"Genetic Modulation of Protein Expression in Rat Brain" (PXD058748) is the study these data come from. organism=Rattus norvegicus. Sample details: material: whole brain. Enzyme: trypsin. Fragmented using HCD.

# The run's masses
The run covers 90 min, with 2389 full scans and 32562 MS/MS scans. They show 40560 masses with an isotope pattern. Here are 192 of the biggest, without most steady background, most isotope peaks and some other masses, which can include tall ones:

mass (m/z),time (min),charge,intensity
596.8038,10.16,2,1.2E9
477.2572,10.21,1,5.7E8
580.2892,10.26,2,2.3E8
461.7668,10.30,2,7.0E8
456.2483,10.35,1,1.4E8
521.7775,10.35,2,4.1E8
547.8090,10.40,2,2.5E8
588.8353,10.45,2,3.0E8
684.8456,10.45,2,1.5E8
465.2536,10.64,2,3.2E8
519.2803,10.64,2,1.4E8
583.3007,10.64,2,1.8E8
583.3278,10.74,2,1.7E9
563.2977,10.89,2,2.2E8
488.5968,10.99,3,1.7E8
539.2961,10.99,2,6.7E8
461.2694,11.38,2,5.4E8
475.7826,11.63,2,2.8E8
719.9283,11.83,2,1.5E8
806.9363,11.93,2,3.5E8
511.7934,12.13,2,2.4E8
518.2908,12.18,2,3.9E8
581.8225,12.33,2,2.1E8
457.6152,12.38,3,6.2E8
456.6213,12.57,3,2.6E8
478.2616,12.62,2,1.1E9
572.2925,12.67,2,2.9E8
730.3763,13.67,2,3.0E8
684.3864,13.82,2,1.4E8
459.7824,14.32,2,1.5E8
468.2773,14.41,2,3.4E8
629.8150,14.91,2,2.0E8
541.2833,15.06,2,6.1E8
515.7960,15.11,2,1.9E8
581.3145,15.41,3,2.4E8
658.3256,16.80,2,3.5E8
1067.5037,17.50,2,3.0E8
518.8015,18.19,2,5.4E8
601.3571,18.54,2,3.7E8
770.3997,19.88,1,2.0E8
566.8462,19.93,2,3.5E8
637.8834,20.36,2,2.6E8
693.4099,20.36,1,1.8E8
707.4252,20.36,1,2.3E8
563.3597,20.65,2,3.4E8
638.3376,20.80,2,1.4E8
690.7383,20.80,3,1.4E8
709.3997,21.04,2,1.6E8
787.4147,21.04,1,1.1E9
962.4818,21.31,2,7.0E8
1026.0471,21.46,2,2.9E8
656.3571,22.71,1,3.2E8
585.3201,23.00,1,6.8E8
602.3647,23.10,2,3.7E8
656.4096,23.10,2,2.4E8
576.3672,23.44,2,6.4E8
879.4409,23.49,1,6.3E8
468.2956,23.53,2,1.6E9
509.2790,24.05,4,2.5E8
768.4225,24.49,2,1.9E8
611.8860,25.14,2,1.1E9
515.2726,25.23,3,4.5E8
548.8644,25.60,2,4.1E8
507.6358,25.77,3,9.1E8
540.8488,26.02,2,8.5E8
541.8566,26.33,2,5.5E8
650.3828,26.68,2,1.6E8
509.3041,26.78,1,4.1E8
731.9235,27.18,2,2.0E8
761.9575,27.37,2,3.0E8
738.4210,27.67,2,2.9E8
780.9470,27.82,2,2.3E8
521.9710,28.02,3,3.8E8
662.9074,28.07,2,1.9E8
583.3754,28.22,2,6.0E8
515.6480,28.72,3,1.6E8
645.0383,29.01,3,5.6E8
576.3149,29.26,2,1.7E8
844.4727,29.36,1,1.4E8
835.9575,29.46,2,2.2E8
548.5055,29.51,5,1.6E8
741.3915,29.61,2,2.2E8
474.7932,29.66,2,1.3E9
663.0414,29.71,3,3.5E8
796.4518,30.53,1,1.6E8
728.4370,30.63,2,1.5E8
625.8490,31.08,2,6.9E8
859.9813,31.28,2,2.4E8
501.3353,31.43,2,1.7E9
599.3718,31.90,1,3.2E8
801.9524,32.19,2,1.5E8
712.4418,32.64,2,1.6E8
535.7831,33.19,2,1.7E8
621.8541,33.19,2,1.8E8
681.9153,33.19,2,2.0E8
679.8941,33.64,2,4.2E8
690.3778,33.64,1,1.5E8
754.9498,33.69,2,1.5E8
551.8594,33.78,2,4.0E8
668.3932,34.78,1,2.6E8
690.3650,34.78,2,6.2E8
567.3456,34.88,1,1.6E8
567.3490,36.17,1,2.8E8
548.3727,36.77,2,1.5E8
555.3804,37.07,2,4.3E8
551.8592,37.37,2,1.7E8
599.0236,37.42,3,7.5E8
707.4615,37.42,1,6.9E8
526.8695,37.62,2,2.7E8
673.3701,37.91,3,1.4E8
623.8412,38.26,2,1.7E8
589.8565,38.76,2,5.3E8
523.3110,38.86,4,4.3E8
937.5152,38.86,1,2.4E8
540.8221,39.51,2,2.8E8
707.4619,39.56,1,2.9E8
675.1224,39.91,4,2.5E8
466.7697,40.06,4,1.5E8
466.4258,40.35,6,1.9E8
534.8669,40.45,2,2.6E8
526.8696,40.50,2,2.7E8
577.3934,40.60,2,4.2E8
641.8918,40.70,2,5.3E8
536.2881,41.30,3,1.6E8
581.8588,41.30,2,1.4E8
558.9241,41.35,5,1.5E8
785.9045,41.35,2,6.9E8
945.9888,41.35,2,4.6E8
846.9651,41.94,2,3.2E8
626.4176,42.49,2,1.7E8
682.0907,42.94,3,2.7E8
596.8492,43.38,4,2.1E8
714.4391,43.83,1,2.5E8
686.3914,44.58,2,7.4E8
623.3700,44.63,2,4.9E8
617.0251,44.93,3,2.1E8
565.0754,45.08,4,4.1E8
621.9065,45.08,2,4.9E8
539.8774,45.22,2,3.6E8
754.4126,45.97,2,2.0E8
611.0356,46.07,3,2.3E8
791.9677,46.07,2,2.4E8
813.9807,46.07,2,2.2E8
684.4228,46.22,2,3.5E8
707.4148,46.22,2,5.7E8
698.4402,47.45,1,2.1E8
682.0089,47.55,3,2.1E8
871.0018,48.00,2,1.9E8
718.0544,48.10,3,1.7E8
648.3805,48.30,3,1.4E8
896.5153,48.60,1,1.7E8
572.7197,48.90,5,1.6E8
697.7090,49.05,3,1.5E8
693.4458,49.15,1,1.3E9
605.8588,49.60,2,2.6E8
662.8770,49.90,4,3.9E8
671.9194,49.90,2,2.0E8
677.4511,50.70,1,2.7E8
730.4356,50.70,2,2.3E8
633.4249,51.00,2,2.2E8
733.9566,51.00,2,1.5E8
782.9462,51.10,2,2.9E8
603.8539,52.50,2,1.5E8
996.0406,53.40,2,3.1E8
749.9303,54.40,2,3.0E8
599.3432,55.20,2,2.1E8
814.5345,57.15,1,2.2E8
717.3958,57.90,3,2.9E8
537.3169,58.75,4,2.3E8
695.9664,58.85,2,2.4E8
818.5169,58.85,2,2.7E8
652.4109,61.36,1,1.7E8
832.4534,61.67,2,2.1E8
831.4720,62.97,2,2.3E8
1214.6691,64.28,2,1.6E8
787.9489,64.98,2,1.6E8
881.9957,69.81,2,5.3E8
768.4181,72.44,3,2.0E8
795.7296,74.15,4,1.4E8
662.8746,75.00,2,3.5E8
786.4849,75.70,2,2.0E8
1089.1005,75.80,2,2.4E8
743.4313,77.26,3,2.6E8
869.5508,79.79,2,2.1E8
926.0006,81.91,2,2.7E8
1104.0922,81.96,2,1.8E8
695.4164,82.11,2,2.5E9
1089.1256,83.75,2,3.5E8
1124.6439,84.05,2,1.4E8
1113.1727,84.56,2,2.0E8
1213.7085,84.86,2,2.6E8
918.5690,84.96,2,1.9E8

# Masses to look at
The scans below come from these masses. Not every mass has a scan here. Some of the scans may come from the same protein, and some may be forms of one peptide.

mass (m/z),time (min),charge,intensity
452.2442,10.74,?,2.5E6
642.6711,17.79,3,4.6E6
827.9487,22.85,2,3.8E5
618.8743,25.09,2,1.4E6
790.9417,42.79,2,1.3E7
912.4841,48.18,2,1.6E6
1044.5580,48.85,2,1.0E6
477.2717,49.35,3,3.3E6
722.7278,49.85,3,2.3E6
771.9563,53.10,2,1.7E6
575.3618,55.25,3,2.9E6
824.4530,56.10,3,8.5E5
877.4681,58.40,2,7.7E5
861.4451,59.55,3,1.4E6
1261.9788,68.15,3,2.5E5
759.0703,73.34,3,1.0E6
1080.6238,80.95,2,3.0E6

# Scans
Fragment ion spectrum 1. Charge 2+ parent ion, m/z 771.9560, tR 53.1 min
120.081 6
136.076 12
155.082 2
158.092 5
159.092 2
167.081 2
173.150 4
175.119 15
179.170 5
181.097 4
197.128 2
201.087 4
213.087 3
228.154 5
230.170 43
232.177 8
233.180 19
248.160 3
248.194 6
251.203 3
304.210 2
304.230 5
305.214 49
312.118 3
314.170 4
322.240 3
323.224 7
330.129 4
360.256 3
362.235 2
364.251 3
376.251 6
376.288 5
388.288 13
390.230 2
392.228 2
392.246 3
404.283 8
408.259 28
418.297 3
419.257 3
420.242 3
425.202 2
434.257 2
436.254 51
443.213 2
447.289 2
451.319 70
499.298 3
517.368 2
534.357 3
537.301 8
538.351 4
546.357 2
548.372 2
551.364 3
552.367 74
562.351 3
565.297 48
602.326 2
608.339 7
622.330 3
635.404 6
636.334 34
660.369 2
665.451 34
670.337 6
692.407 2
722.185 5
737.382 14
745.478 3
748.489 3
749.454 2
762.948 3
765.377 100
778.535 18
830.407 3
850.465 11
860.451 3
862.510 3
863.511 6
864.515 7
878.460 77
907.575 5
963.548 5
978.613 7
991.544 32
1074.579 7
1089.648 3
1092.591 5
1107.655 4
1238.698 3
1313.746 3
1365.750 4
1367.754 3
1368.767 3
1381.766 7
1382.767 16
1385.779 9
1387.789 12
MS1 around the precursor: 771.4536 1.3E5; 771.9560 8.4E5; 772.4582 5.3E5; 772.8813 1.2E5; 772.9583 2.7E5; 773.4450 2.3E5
Suggested sequence: [TMTpro]-MEAELITK[TMTpro] (confidence 99%)
Source protein: Negative elongation factor complex member B (Nelfb, D4ACV0)
Explained peaks: internal EA = 201.087, cleaved tag = 305.214, internal EAE-H2O = 312.118, internal AEL = 314.170, internal EAE = 330.129, a1 = 408.259, b1 = 436.254, internal EAEL = 443.213, y1 = 451.319, y2-H2O = 534.357, a2 = 537.301, y2 = 552.367, b2 = 565.297, a3 = 608.339, b3 = 636.334, y3 = 665.451, a4 = 737.382, precursor-H2O++ = 762.948, b4 = 765.377, y4 = 778.535, a5 = 850.465, b5-H2O = 860.451, b5 = 878.460, y5 = 907.575, a6 = 963.548, y6 = 978.613, b6 = 991.544, b7-H2O = 1074.579, y7-H2O = 1089.648, b7 = 1092.591, y7 = 1107.655

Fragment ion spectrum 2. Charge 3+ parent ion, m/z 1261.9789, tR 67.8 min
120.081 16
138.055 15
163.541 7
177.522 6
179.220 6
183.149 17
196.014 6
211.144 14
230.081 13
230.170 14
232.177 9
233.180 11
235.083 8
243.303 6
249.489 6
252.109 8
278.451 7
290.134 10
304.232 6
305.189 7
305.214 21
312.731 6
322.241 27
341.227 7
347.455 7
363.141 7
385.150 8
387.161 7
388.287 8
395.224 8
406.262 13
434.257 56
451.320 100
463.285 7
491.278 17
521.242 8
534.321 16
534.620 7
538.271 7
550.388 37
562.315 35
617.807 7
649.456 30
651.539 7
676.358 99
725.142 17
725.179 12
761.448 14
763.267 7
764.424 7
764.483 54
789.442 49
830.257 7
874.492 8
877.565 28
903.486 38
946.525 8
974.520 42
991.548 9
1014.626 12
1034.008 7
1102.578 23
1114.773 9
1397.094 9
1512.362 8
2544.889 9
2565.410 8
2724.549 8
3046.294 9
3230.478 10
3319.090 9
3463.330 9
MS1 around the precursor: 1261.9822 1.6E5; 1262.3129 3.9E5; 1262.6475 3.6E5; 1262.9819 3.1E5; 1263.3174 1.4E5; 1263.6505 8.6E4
Suggested sequence: [TMTpro]-EGANINAQSQNGFTPLYM[Oxidation]AAQENHIDVVK[TMTpro] (confidence 99%)
Source protein: Ankyrin 2 (Ank2, F1M5N3)
Explained peaks: imm F = 120.081, internal PL-CO = 183.149, internal PL = 211.144, internal NH = 252.109, cleaved tag = 305.214, internal SQNG = 387.161, a1 = 406.262, b1 = 434.257, y1 = 451.320, a2 = 463.285, b2 = 491.278, internal PLYM[Oxidation] = 521.242, a3 = 534.321, y2 = 550.388, b3 = 562.315, y3 = 649.456, b4 = 676.358, a5 = 761.448, y11++ = 764.424, y4 = 764.483, b5 = 789.442, y5 = 877.565, b6 = 903.486, a7 = 946.525, b7 = 974.520, y6 = 1014.626, b8 = 1102.578

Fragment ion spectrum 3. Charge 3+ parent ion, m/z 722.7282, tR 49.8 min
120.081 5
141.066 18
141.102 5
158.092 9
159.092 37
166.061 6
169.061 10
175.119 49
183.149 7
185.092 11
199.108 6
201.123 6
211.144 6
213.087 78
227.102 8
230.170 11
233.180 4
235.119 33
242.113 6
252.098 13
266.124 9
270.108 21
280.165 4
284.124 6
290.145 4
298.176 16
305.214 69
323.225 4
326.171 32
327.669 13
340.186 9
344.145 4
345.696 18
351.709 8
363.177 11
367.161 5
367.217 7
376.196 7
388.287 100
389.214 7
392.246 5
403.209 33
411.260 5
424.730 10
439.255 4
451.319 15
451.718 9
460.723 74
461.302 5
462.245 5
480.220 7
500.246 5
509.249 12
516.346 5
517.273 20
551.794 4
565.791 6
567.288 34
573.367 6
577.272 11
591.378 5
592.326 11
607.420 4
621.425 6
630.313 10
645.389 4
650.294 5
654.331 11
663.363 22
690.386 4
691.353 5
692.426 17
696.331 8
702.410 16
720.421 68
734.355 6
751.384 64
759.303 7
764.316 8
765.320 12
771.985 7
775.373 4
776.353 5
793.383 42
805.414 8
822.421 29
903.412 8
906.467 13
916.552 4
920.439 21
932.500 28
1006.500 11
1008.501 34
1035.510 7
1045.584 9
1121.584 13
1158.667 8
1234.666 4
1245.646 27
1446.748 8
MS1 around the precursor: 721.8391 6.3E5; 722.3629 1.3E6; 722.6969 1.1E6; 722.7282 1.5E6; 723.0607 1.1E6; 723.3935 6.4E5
Suggested sequence: [Acetyl]-SGTK[TMTpro]PDILWAPHQVDR (confidence 99%)
Source protein: Meiosis regulator for oocyte development (Mios, D3Z9C0)
Explained peaks: y1-NH3 = 158.092, imm W = 159.092, b2-H2O = 169.061, y1 = 175.119, b3-H2O = 270.108, y2 = 290.145, cleaved tag = 305.214, internal PDI = 326.171, y5++ = 327.669, b4-H2O++ = 351.709, internal PHQ = 363.177, y6++ = 376.196, y3 = 389.214, internal PDIL = 439.255, internal PHQV = 462.245, internal HQVD = 480.220, y4-NH3 = 500.246, y4 = 517.273, internal GTK[TMTpro]-H2O = 573.367, internal PHQVD = 577.272, internal GTK[TMTpro] = 591.378, internal K[TMTpro]PD = 645.389, y5 = 654.331, a4 = 692.426, b4-H2O = 702.410, b4 = 720.421, y6-NH3 = 734.355, y6 = 751.384, y7 = 822.421, b6 = 932.500, y8 = 1008.501, b7 = 1045.584, y9 = 1121.584, b8 = 1158.667, y10 = 1234.666, y12 = 1446.748

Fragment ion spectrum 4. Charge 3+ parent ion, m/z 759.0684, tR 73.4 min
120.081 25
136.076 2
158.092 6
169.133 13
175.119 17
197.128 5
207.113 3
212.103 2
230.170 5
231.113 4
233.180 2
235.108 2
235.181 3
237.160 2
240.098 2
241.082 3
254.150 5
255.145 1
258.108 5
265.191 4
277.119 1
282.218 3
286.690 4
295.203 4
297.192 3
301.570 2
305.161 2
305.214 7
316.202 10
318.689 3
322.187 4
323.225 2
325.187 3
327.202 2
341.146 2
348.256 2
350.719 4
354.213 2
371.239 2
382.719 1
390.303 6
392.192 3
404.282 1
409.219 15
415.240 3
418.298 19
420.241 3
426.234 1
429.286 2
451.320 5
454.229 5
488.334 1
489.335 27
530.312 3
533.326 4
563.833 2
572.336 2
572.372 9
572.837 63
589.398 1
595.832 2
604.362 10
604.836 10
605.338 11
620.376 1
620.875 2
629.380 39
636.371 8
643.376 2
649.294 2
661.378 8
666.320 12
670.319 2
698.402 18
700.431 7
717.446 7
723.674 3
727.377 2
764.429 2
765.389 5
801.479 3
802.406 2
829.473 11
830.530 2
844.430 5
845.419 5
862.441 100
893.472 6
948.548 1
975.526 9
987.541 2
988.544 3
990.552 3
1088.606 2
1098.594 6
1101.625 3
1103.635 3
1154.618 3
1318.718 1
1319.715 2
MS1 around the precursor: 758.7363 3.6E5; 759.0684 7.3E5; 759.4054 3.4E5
Suggested sequence: [TMTpro]-LAM[Oxidation]QEFM[Oxidation]ILPVGAESFR (confidence 90%)
Source protein: Gamma-enolase (Eno2, P07323)
Explained peaks: imm F = 120.081, y1-NH3 = 158.092, internal PV-CO = 169.133, y1 = 175.119, internal PV = 197.128, internal SF-CO = 207.113, internal SF = 235.108, internal QE-H2O = 240.098, internal PVG = 254.150, internal QE = 258.108, internal EF = 277.119, y2-NH3 = 305.161, cleaved tag = 305.214, y2 = 322.187, internal PVGA = 325.187, a1 = 390.303, y3-NH3 = 392.192, y3 = 409.219, b1 = 418.298, internal PVGAE = 454.229, b2 = 489.335, b3-CH4SO = 572.372, b3 = 636.371, y6-NH3 = 649.294, y6 = 666.320, b4-CH4SO = 700.431, b4 = 764.429, y7 = 765.389, b5-CH4SO = 829.473, y8-H2O = 844.430, y8-NH3 = 845.419, y8 = 862.441, b5 = 893.472, y9 = 975.526, y10 = 1088.606, y12-CH4SO = 1318.718, y12-CH4SO isotope = 1319.715

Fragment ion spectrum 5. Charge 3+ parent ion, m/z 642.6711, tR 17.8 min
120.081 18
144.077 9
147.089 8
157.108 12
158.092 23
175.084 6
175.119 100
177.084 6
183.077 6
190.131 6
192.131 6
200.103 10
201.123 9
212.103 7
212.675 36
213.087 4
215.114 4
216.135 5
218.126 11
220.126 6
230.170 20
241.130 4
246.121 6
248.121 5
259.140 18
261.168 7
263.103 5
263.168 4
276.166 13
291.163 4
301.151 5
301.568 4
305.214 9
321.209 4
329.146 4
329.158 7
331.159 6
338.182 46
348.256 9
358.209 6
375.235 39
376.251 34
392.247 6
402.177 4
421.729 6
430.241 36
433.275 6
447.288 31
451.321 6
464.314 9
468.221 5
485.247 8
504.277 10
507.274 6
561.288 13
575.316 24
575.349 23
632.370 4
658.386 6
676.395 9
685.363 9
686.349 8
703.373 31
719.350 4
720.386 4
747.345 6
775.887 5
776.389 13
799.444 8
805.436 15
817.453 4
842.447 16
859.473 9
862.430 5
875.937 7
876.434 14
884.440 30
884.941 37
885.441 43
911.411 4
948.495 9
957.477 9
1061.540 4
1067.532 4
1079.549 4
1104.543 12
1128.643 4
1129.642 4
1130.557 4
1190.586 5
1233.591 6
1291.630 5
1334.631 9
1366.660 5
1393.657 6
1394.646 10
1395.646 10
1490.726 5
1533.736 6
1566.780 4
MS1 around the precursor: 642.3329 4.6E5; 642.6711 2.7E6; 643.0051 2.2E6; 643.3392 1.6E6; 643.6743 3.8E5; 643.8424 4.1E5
Suggested sequence: [TMTpro]-AAQTEFDRQAEVTR (confidence 99%)
Source protein: Endophilin-B2 (Sh3glb2, Q5PPJ9)
Explained peaks: imm F = 120.081, y1-H2O = 157.108, y1-NH3 = 158.092, y1 = 175.119, internal AQ = 200.103, internal VT = 201.123, y2-NH3 = 259.140, internal FD = 263.103, y2 = 276.166, internal AQT = 301.151, cleaved tag = 305.214, internal QAE = 329.146, a1 = 348.256, y3-NH3 = 358.209, y3 = 375.235, b1 = 376.251, y7-NH3++ = 421.729, y7++ = 430.241, b2 = 447.288, internal RQAE = 485.247, y4 = 504.277, y9++ = 561.288, y5 = 575.316, b3 = 575.349, b4-H2O = 658.386, b4 = 676.395, y6-H2O = 685.363, y6-NH3 = 686.349, y6 = 703.373, y13++ = 775.887, b11++ = 776.389, b5 = 805.436, y7-NH3 = 842.447, y7 = 859.473, y8-NH3 = 957.477, b7 = 1067.532, y9-NH3 = 1104.543, y10-NH3 = 1233.591, y11-NH3 = 1334.631

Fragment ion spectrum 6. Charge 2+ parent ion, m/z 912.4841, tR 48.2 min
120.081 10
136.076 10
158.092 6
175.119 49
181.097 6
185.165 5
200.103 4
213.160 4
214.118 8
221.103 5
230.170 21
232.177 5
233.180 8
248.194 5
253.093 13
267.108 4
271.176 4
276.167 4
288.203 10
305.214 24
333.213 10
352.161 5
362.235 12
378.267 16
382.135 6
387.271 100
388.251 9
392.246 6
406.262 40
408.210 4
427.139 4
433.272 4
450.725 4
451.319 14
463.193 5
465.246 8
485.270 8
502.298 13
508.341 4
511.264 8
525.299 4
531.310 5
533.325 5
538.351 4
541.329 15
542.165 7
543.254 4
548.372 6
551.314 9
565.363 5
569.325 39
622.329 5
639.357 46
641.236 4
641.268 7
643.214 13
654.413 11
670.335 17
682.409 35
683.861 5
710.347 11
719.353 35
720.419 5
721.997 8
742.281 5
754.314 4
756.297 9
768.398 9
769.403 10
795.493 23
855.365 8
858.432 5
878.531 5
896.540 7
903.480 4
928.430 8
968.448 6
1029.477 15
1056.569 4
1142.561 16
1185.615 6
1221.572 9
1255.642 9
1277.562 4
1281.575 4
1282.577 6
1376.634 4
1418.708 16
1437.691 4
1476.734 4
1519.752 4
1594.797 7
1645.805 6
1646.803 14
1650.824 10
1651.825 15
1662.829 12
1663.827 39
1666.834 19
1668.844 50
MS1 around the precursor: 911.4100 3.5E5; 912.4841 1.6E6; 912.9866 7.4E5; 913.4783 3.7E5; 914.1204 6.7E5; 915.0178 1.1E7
Suggested sequence: [TMTpro]-TYILTC[Carbamidomethyl]EHDVLR (confidence 99%)
Source protein: Neutral cholesterol ester hydrolase 1 (Nceh1, B2GV54)
Explained peaks: imm Y = 136.076, y1-NH3 = 158.092, y1 = 175.119, internal VL-CO = 185.165, internal VL = 213.160, internal HD = 253.093, internal EH = 267.108, y2-NH3 = 271.176, y2 = 288.203, cleaved tag = 305.214, internal HDV = 352.161, a1 = 378.267, internal EHD = 382.135, y3 = 387.271, b1 = 406.262, internal C[Carbamidomethyl]EH = 427.139, internal HDVL = 465.246, y4-NH3 = 485.270, y4 = 502.298, a2 = 541.329, internal C[Carbamidomethyl]EHD = 542.165, b2-H2O = 551.314, b2 = 569.325, y5-NH3 = 622.329, y5 = 639.357, a3 = 654.413, b3 = 682.409, b9-H2O++ = 710.347, b9++ = 719.353, y6 = 768.398, b4 = 795.493, b5-H2O = 878.531, b5 = 896.540, precursor-H2O++ = 903.480, y7 = 928.430, y8 = 1029.477, b6 = 1056.569, y9 = 1142.561, b7 = 1185.615, y10 = 1255.642, y11 = 1418.708, b9 = 1437.691

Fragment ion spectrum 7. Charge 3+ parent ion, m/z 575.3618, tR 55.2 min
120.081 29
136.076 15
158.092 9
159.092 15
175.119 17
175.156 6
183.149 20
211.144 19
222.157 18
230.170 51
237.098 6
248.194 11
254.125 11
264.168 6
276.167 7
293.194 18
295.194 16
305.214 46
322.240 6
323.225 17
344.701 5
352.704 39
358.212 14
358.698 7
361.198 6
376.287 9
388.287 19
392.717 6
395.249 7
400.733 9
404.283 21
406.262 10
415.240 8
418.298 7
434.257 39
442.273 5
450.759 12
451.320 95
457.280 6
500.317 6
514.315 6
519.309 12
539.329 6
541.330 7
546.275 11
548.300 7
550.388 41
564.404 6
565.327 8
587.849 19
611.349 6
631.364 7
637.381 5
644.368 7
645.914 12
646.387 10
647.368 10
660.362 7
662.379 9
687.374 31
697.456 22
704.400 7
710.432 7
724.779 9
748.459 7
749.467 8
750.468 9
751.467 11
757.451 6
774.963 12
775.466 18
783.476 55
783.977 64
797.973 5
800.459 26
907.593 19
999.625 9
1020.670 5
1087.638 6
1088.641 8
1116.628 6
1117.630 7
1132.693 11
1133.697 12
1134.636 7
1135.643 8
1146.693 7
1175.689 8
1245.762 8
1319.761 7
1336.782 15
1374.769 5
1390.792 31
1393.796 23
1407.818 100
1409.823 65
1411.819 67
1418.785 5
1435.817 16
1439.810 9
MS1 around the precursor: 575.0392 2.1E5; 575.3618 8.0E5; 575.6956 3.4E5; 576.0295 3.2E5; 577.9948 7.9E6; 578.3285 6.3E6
Suggested sequence: [TMTpro]-ENRLPLFVK[TMTpro] (confidence 99%)
Source protein: Ankyrin 2 (Ank2, F1M5N3)
Explained peaks: imm F = 120.081, cleaved tag = 305.214, b3++ = 352.704, internal PLF = 358.212, b4-NH3++ = 400.733, a1 = 406.262, b1 = 434.257, y1 = 451.320, internal PLFV = 457.280, b6++ = 514.315, b2 = 548.300, y2 = 550.388, b7++ = 587.849, b8++ = 637.381, y8++ = 645.914, b3-NH3 = 687.374, y3 = 697.456, b3 = 704.400, b4-NH3 = 800.459, y5 = 907.593, y6 = 1020.670

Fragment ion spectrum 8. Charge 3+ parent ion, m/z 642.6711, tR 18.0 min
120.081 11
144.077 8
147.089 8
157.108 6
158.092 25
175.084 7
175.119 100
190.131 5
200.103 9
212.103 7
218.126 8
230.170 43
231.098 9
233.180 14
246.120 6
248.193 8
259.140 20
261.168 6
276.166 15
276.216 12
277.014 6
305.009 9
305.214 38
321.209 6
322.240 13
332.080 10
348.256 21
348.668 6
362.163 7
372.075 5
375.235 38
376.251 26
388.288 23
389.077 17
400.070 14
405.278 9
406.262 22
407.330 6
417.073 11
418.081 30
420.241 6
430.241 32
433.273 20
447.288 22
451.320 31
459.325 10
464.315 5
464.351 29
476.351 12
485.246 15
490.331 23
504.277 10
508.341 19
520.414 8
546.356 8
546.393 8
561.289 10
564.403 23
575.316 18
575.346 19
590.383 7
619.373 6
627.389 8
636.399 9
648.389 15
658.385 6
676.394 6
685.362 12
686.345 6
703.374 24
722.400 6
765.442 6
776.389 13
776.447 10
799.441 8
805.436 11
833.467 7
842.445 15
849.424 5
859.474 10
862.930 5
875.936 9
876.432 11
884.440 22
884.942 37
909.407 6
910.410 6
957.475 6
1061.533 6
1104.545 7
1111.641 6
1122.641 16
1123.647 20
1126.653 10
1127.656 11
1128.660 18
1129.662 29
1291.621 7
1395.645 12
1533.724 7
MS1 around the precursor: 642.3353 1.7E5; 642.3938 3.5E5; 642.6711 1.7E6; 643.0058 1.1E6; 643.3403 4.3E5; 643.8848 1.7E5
The same precursor as scan 5 and at about the same time. Recurring here: scan 5's y2, y3, y4, y5, y6, y7, y7++ and y9++.
Suggested sequence: [TMTpro]-AAQTEFDRQAEVTR (confidence 99%)
Source protein: Endophilin-B2 (Sh3glb2, Q5PPJ9)
Explained peaks: imm F = 120.081, y1-H2O = 157.108, y1-NH3 = 158.092, y1 = 175.119, y2-NH3 = 259.140, y2 = 276.166, cleaved tag = 305.214, a1 = 348.256, y3 = 375.235, b1 = 376.251, y7++ = 430.241, b2 = 447.288, internal RQAE = 485.246, y4 = 504.277, y9++ = 561.289, y5 = 575.316, b3 = 575.346, b4-H2O = 658.385, b4 = 676.394, y6-H2O = 685.362, y6-NH3 = 686.345, y6 = 703.374, b11++ = 776.389, b5 = 805.436, y7-NH3 = 842.445, y7 = 859.474, y8-NH3 = 957.475, y9-NH3 = 1104.545, y13-NH3 = 1533.724

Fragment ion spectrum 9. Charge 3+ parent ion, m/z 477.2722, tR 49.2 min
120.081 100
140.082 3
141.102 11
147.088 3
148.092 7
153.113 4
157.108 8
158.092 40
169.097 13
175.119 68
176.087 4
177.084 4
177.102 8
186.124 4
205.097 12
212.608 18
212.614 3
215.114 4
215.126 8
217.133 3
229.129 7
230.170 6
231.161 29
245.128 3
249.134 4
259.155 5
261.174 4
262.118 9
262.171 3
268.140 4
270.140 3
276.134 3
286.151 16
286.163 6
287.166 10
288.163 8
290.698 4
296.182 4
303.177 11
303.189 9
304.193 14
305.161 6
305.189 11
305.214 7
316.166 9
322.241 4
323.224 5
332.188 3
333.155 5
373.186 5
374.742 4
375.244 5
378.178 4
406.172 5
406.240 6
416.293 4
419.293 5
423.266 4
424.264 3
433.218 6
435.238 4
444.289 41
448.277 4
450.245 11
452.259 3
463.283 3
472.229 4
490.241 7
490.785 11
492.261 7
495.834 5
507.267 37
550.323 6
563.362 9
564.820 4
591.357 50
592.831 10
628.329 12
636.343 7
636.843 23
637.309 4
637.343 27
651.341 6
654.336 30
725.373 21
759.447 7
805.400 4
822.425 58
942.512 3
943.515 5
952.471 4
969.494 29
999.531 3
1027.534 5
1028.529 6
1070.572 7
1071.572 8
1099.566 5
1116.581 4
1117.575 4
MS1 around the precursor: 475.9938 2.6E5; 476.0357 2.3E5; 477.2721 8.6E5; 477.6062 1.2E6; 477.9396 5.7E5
Suggested sequence: [TMTpro]-RFPAFGFGAR (confidence 99%)
Source protein: Copine-6 (Cpne6, A6KH05)
Explained peaks: imm F = 120.081, internal PA-CO = 141.102, y1-H2O = 157.108, y1-NH3 = 158.092, internal PA = 169.097, y1 = 175.119, internal FG-CO = 177.102, internal FG = 205.097, internal FP-CO = 217.133, y2-NH3 = 229.129, b1++ = 231.161, internal FP = 245.128, internal GFG = 262.118, internal AFG = 276.134, y3-NH3 = 286.151, b2-NH3++ = 296.182, y3 = 303.177, cleaved tag = 305.214, internal FPA = 316.166, internal GFGA = 333.155, internal PAFG = 373.186, y4-NH3 = 433.218, y4 = 450.245, y5-NH3 = 490.241, b6++ = 490.785, y5 = 507.267, b2-NH3 = 591.357, b8++ = 592.831, y6-NH3 = 637.309, y6 = 654.336, y7 = 725.373, b4-NH3 = 759.447, y8-NH3 = 805.400, y8 = 822.425, y9-NH3 = 952.471, y9 = 969.494

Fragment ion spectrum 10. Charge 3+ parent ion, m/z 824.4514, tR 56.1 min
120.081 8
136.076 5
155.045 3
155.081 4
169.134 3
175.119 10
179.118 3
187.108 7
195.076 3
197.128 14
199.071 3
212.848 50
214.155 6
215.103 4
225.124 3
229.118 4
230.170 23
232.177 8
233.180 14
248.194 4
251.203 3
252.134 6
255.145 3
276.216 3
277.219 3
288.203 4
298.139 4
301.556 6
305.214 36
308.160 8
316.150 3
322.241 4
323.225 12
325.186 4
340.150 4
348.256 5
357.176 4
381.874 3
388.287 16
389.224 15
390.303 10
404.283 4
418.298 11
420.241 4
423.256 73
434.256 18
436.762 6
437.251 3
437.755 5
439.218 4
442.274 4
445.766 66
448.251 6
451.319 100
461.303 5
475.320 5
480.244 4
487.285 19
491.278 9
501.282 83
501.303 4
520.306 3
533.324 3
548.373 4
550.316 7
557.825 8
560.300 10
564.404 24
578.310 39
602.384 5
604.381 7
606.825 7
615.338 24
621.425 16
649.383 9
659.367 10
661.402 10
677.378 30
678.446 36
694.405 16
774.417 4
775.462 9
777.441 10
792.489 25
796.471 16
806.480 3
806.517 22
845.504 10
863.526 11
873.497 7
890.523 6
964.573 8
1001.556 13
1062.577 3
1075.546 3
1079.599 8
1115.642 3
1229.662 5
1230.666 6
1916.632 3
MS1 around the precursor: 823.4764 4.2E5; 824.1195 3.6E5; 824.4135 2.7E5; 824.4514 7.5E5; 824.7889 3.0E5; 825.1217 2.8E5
Suggested sequence: [TMTpro]-EGSVM[Oxidation]LQIDVDTANGGLK[TMTpro] (confidence 99%)
Source protein: Methanethiol oxidase (Selenbp1, Q8VIF7)
Explained peaks: internal VDT-H2O = 298.139, cleaved tag = 305.214, internal VDT = 316.150, internal QID = 357.176, b1 = 434.256, y1 = 451.319, b2 = 491.278, a3 = 550.316, b3-H2O = 560.300, y2 = 564.404, b3 = 578.310, y3 = 621.425, a4 = 649.383, b4-H2O = 659.367, b4 = 677.378, y4 = 678.446, y5-NH3 = 775.462, y5 = 792.489, y6 = 863.526, b6-CH4SO = 873.497, y7 = 964.573, b7-CH4SO = 1001.556, y8-NH3 = 1062.577, y8 = 1079.599, b9-CH4SO = 1229.662, b9-CH4SO isotope = 1230.666

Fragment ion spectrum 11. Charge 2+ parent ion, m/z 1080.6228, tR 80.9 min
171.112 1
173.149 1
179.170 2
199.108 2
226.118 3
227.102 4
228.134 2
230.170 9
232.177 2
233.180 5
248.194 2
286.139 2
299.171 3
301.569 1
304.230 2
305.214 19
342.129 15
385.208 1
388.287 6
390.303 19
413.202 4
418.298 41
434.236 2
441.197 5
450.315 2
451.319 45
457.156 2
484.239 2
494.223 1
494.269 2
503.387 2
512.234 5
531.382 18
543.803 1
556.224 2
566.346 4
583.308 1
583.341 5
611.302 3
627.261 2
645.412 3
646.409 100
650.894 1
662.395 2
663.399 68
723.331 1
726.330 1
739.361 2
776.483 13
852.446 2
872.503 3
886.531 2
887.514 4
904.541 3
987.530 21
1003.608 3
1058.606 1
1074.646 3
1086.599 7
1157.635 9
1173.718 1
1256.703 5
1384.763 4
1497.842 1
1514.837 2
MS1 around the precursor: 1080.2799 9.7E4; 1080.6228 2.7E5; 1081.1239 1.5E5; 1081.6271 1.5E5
Suggested sequence: [TMTpro]-LLDPEDVAVQLPDK[TMTpro] (confidence 99%)
Source protein: Utrophin (Utrn, G3V7L1)
Explained peaks: internal VA = 171.112, internal PE-CO = 199.108, internal PE = 227.102, internal VQ = 228.134, internal DVA = 286.139, internal AVQ = 299.171, cleaved tag = 305.214, internal DPE = 342.129, internal DVAV = 385.208, a1 = 390.303, b1 = 418.298, internal PEDV = 441.197, y1 = 451.319, internal DPED = 457.156, a2 = 503.387, internal PEDVA = 512.234, b2 = 531.382, y2 = 566.346, internal PEDVAV = 611.302, b3 = 646.409, y3 = 663.399, y4 = 776.483, b5 = 872.503, y5-H2O = 886.531, y5-NH3 = 887.514, y5 = 904.541, b6 = 987.530, y6 = 1003.608, a7 = 1058.606, y7 = 1074.646, b7 = 1086.599, b8 = 1157.635, y8 = 1173.718, b9 = 1256.703, b10 = 1384.763, b11 = 1497.842, y11 = 1514.837

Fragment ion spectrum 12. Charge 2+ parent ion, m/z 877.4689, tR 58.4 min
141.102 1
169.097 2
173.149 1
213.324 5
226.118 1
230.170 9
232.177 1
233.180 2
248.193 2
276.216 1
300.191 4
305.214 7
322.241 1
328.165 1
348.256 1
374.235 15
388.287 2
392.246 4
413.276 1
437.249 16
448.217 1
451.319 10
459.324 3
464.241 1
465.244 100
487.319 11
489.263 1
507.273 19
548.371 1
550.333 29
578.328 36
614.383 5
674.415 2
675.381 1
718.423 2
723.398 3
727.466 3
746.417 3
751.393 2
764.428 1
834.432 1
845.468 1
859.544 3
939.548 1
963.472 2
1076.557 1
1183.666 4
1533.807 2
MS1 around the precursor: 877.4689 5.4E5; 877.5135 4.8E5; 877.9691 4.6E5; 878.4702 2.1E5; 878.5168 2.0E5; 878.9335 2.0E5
Suggested sequence: [TMTpro]-SDPFM[Oxidation]EIYK[TMTpro] (confidence 90%)
Source protein: Copine-6 (Cpne6, A6KH05)
Explained peaks: cleaved tag = 305.214, b1 = 392.246, y1 = 451.319, b2-H2O = 489.263, b2 = 507.273, y2 = 614.383, a4 = 723.398, y3 = 727.466, b4 = 751.393, b5-CH4SO = 834.432, precursor-CH4SO++ = 845.468, y5-CH4SO = 939.548, b6-CH4SO = 963.472, b7-CH4SO = 1076.557, y7-CH4SO = 1183.666

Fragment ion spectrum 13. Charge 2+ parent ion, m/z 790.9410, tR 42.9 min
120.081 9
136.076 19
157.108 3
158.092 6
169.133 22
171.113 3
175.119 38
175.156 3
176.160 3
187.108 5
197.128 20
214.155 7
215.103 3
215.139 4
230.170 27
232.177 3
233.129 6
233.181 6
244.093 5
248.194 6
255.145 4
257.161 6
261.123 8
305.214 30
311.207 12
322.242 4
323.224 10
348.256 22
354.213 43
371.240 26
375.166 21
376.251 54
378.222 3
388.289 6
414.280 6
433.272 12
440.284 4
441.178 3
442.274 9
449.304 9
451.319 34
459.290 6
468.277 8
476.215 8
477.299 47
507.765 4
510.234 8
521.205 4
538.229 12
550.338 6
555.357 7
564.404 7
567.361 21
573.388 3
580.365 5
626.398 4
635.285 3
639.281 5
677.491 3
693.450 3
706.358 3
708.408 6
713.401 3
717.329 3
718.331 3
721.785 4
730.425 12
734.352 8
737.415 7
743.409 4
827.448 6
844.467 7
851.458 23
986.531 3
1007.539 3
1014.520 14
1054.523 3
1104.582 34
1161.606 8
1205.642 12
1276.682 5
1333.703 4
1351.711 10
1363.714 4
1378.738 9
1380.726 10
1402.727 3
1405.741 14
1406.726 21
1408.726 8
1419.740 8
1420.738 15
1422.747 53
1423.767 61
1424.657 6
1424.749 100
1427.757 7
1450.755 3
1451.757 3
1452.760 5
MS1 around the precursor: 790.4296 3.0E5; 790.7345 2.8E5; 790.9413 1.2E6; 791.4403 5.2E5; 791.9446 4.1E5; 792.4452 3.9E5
Suggested sequence: [TMTpro]-ATPYNYPVPVR (confidence 99%)
Source protein: NADH dehydrogenase [ubiquinone] 1 alpha subcomplex subunit 3 (Ndufa3, A0ABK0M3U7)
Explained peaks: imm Y = 136.076, y1-H2O = 157.108, y1-NH3 = 158.092, y1 = 175.119, y2-NH3 = 257.161, cleaved tag = 305.214, a1 = 348.256, y3-NH3 = 354.213, y3 = 371.240, internal PYN = 375.166, b1 = 376.251, internal YNY = 441.178, a2 = 449.304, b2-H2O = 459.290, internal TPYN = 476.215, b2 = 477.299, internal PYNY = 538.229, y5-NH3 = 550.338, y5 = 567.361, internal PYNYP = 635.285, y6-NH3 = 713.401, y6 = 730.425, internal PYNYPV = 734.352, b4 = 737.415, y7-NH3 = 827.448, y7 = 844.467, b5 = 851.458, a6 = 986.531, y8 = 1007.539, b6 = 1014.520, y9 = 1104.582

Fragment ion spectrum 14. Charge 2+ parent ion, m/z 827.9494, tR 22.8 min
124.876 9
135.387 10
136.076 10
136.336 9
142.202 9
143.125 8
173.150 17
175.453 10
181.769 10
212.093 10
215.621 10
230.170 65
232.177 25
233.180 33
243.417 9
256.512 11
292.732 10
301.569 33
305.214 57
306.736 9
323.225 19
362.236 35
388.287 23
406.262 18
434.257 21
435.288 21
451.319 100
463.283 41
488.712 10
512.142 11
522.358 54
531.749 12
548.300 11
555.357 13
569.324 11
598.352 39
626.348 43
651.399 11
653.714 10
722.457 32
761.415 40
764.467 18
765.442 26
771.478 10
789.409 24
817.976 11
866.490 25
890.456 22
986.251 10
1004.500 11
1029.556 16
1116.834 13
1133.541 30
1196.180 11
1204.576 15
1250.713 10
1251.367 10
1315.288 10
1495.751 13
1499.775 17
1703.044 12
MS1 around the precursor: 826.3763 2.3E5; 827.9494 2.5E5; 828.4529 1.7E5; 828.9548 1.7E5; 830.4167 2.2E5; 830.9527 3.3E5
Suggested sequence: [TMTpro]-GTYYTNEAK[TMTpro] (confidence 99%)
Source protein: Glycophorin-C (Gypc, Q6XFR6)
Explained peaks: imm Y = 136.076, cleaved tag = 305.214, b1 = 362.236, a2 = 435.288, y1 = 451.319, b2 = 463.283, y2 = 522.358, a3 = 598.352, b3 = 626.348, y3 = 651.399, a4 = 761.415, y4 = 765.442, b4 = 789.409, y5 = 866.490, b5 = 890.456, b6 = 1004.500, y6 = 1029.556, b7 = 1133.541, b8 = 1204.576

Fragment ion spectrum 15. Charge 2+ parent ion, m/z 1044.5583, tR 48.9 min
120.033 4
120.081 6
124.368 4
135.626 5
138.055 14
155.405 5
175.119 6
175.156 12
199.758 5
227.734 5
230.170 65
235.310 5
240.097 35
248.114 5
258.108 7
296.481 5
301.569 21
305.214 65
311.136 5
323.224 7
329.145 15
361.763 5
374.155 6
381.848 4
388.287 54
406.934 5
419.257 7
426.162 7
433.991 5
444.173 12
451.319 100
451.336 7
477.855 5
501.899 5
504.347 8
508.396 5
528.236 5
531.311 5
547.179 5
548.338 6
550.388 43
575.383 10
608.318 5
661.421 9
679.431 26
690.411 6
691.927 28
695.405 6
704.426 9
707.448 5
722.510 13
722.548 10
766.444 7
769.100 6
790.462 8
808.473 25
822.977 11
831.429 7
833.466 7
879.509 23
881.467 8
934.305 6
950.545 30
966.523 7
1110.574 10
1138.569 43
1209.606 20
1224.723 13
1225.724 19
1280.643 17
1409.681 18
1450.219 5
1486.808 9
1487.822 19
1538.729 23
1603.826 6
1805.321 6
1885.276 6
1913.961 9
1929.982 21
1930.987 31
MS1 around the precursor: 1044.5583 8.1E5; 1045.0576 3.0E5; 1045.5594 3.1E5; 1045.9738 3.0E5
Suggested sequence: [Acetyl]-SQADFDK[TMTpro]AAEEVK[TMTpro] (confidence 99%)
Source protein: Acyl-CoA-binding protein (Dbi, P11030)
Explained peaks: imm F = 120.081, b2-H2O = 240.097, b2 = 258.108, cleaved tag = 305.214, b3-H2O = 311.136, b3 = 329.145, b4-H2O = 426.162, b4 = 444.173, y1 = 451.319, internal K[TMTpro]A = 504.347, internal DK[TMTpro] = 548.338, y2 = 550.388, internal K[TMTpro]AA = 575.383, y3-H2O = 661.421, y3 = 679.431, internal DK[TMTpro]AA = 690.411, y7++ = 691.927, internal FDK[TMTpro] = 695.405, internal K[TMTpro]AAE = 704.426, internal FDK[TMTpro]A = 766.444, y4-H2O = 790.462, y4 = 808.473, y9++ = 822.977, y5 = 879.509, y6 = 950.545, a7 = 1110.574, b7 = 1138.569, b8 = 1209.606, b9 = 1280.643, b10 = 1409.681, b11 = 1538.729

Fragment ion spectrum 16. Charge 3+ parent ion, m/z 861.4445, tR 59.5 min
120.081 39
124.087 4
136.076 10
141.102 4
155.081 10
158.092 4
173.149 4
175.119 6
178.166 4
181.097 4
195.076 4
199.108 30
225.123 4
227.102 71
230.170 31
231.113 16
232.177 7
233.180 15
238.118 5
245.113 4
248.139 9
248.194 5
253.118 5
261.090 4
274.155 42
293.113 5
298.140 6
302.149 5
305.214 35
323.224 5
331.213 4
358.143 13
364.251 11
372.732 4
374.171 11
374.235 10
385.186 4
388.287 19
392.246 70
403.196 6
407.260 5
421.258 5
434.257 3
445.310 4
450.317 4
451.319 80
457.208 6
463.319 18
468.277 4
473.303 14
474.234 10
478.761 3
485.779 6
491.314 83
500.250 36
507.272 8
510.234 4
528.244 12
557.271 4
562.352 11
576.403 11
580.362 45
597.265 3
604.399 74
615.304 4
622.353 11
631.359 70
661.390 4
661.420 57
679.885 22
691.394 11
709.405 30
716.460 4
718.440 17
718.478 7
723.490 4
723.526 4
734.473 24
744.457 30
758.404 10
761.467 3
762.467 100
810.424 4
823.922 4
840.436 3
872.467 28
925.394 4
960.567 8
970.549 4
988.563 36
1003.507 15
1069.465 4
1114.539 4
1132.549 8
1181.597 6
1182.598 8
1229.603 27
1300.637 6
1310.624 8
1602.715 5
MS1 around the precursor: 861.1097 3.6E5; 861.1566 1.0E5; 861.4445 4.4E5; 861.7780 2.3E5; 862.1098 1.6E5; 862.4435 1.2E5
Suggested sequence: [TMTpro]-SVIGTPEFM[Oxidation]APEMYEEK[TMTpro] (confidence 90%)
Source protein: Serine/threonine-protein kinase WNK1 (Wnk1, Q9JIH7) (or a close relative)
Explained peaks: imm F = 120.081, imm Y = 136.076, internal TP-H2O = 181.097, internal TP = 199.108, internal PE = 227.102, internal EM = 261.090, internal YE = 293.113, internal APE = 298.140, cleaved tag = 305.214, internal PEM = 358.143, a1 = 364.251, internal PEF = 374.171, b1 = 392.246, y1 = 451.319, a2 = 463.319, b2-H2O = 473.303, b2 = 491.314, y2-H2O = 562.352, a3 = 576.403, y2 = 580.362, b3 = 604.399, y7++ = 615.304, b4 = 661.420, y3-H2O = 691.394, y3 = 709.405, a5 = 734.473, b5-H2O = 744.457, b5 = 762.467, y4 = 872.467, a7 = 960.567, b7-H2O = 970.549, b7 = 988.563, y5 = 1003.507, y6-H2O = 1114.539, y6 = 1132.549, y7 = 1229.603, y8 = 1300.637

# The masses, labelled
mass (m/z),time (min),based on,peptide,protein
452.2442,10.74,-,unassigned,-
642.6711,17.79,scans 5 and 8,[TMTpro]-AAQTEFDRQAEVTR,Sh3glb2
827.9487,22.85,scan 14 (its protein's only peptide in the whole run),[TMTpro]-GTYYTNEAK[TMTpro],Gypc (rests on one peptide)
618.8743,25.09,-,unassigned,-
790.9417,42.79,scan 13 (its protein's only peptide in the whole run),[TMTpro]-ATPYNYPVPVR,Ndufa3 (rests on one peptide)
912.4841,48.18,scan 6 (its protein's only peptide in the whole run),[TMTpro]-TYILTC[Carbamidomethyl]EHDVLR,Nceh1 (rests on one peptide)
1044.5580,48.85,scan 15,[Acetyl]-SQADFDK[TMTpro]AAEEVK[TMTpro],Dbi
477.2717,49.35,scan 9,[TMTpro]-RFPAFGFGAR,Cpne6
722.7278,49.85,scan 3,[Acetyl]-SGTK[TMTpro]PDILWAPHQVDR,Mios
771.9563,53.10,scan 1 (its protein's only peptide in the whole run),[TMTpro]-MEAELITK[TMTpro],Nelfb (rests on one peptide)
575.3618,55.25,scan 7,[TMTpro]-ENRLPLFVK[TMTpro],Ank2
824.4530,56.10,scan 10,[TMTpro]-EGSVM[Oxidation]LQIDVDTANGGLK[TMTpro],Selenbp1
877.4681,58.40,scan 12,[TMTpro]-SDPFM[Oxidation]EIYK[TMTpro],Cpne6
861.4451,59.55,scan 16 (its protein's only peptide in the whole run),[TMTpro]-SVIGTPEFM[Oxidation]APEMYEEK[TMTpro],Wnk1 (or a close relative) (rests on one peptide)
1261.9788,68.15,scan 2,[TMTpro]-EGANINAQSQNGFTPLYM[Oxidation]AAQENHIDVVK[TMTpro],Ank2
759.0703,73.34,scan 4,[TMTpro]-LAM[Oxidation]QEFM[Oxidation]ILPVGAESFR,Eno2
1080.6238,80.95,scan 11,[TMTpro]-LLDPEDVAVQLPDK[TMTpro],Utrn

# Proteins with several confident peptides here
- Scans 2 and 7: 2 peptides of Ankyrin 2 (Ank2, F1M5N3). These scans cover residues 115-143 and 1371-1379 of its 4017 residues.
- Scans 9 and 12: 2 peptides of Copine-6 (Cpne6, A6KH05). These scans cover residues 172-180 and 356-365 of its 557 residues.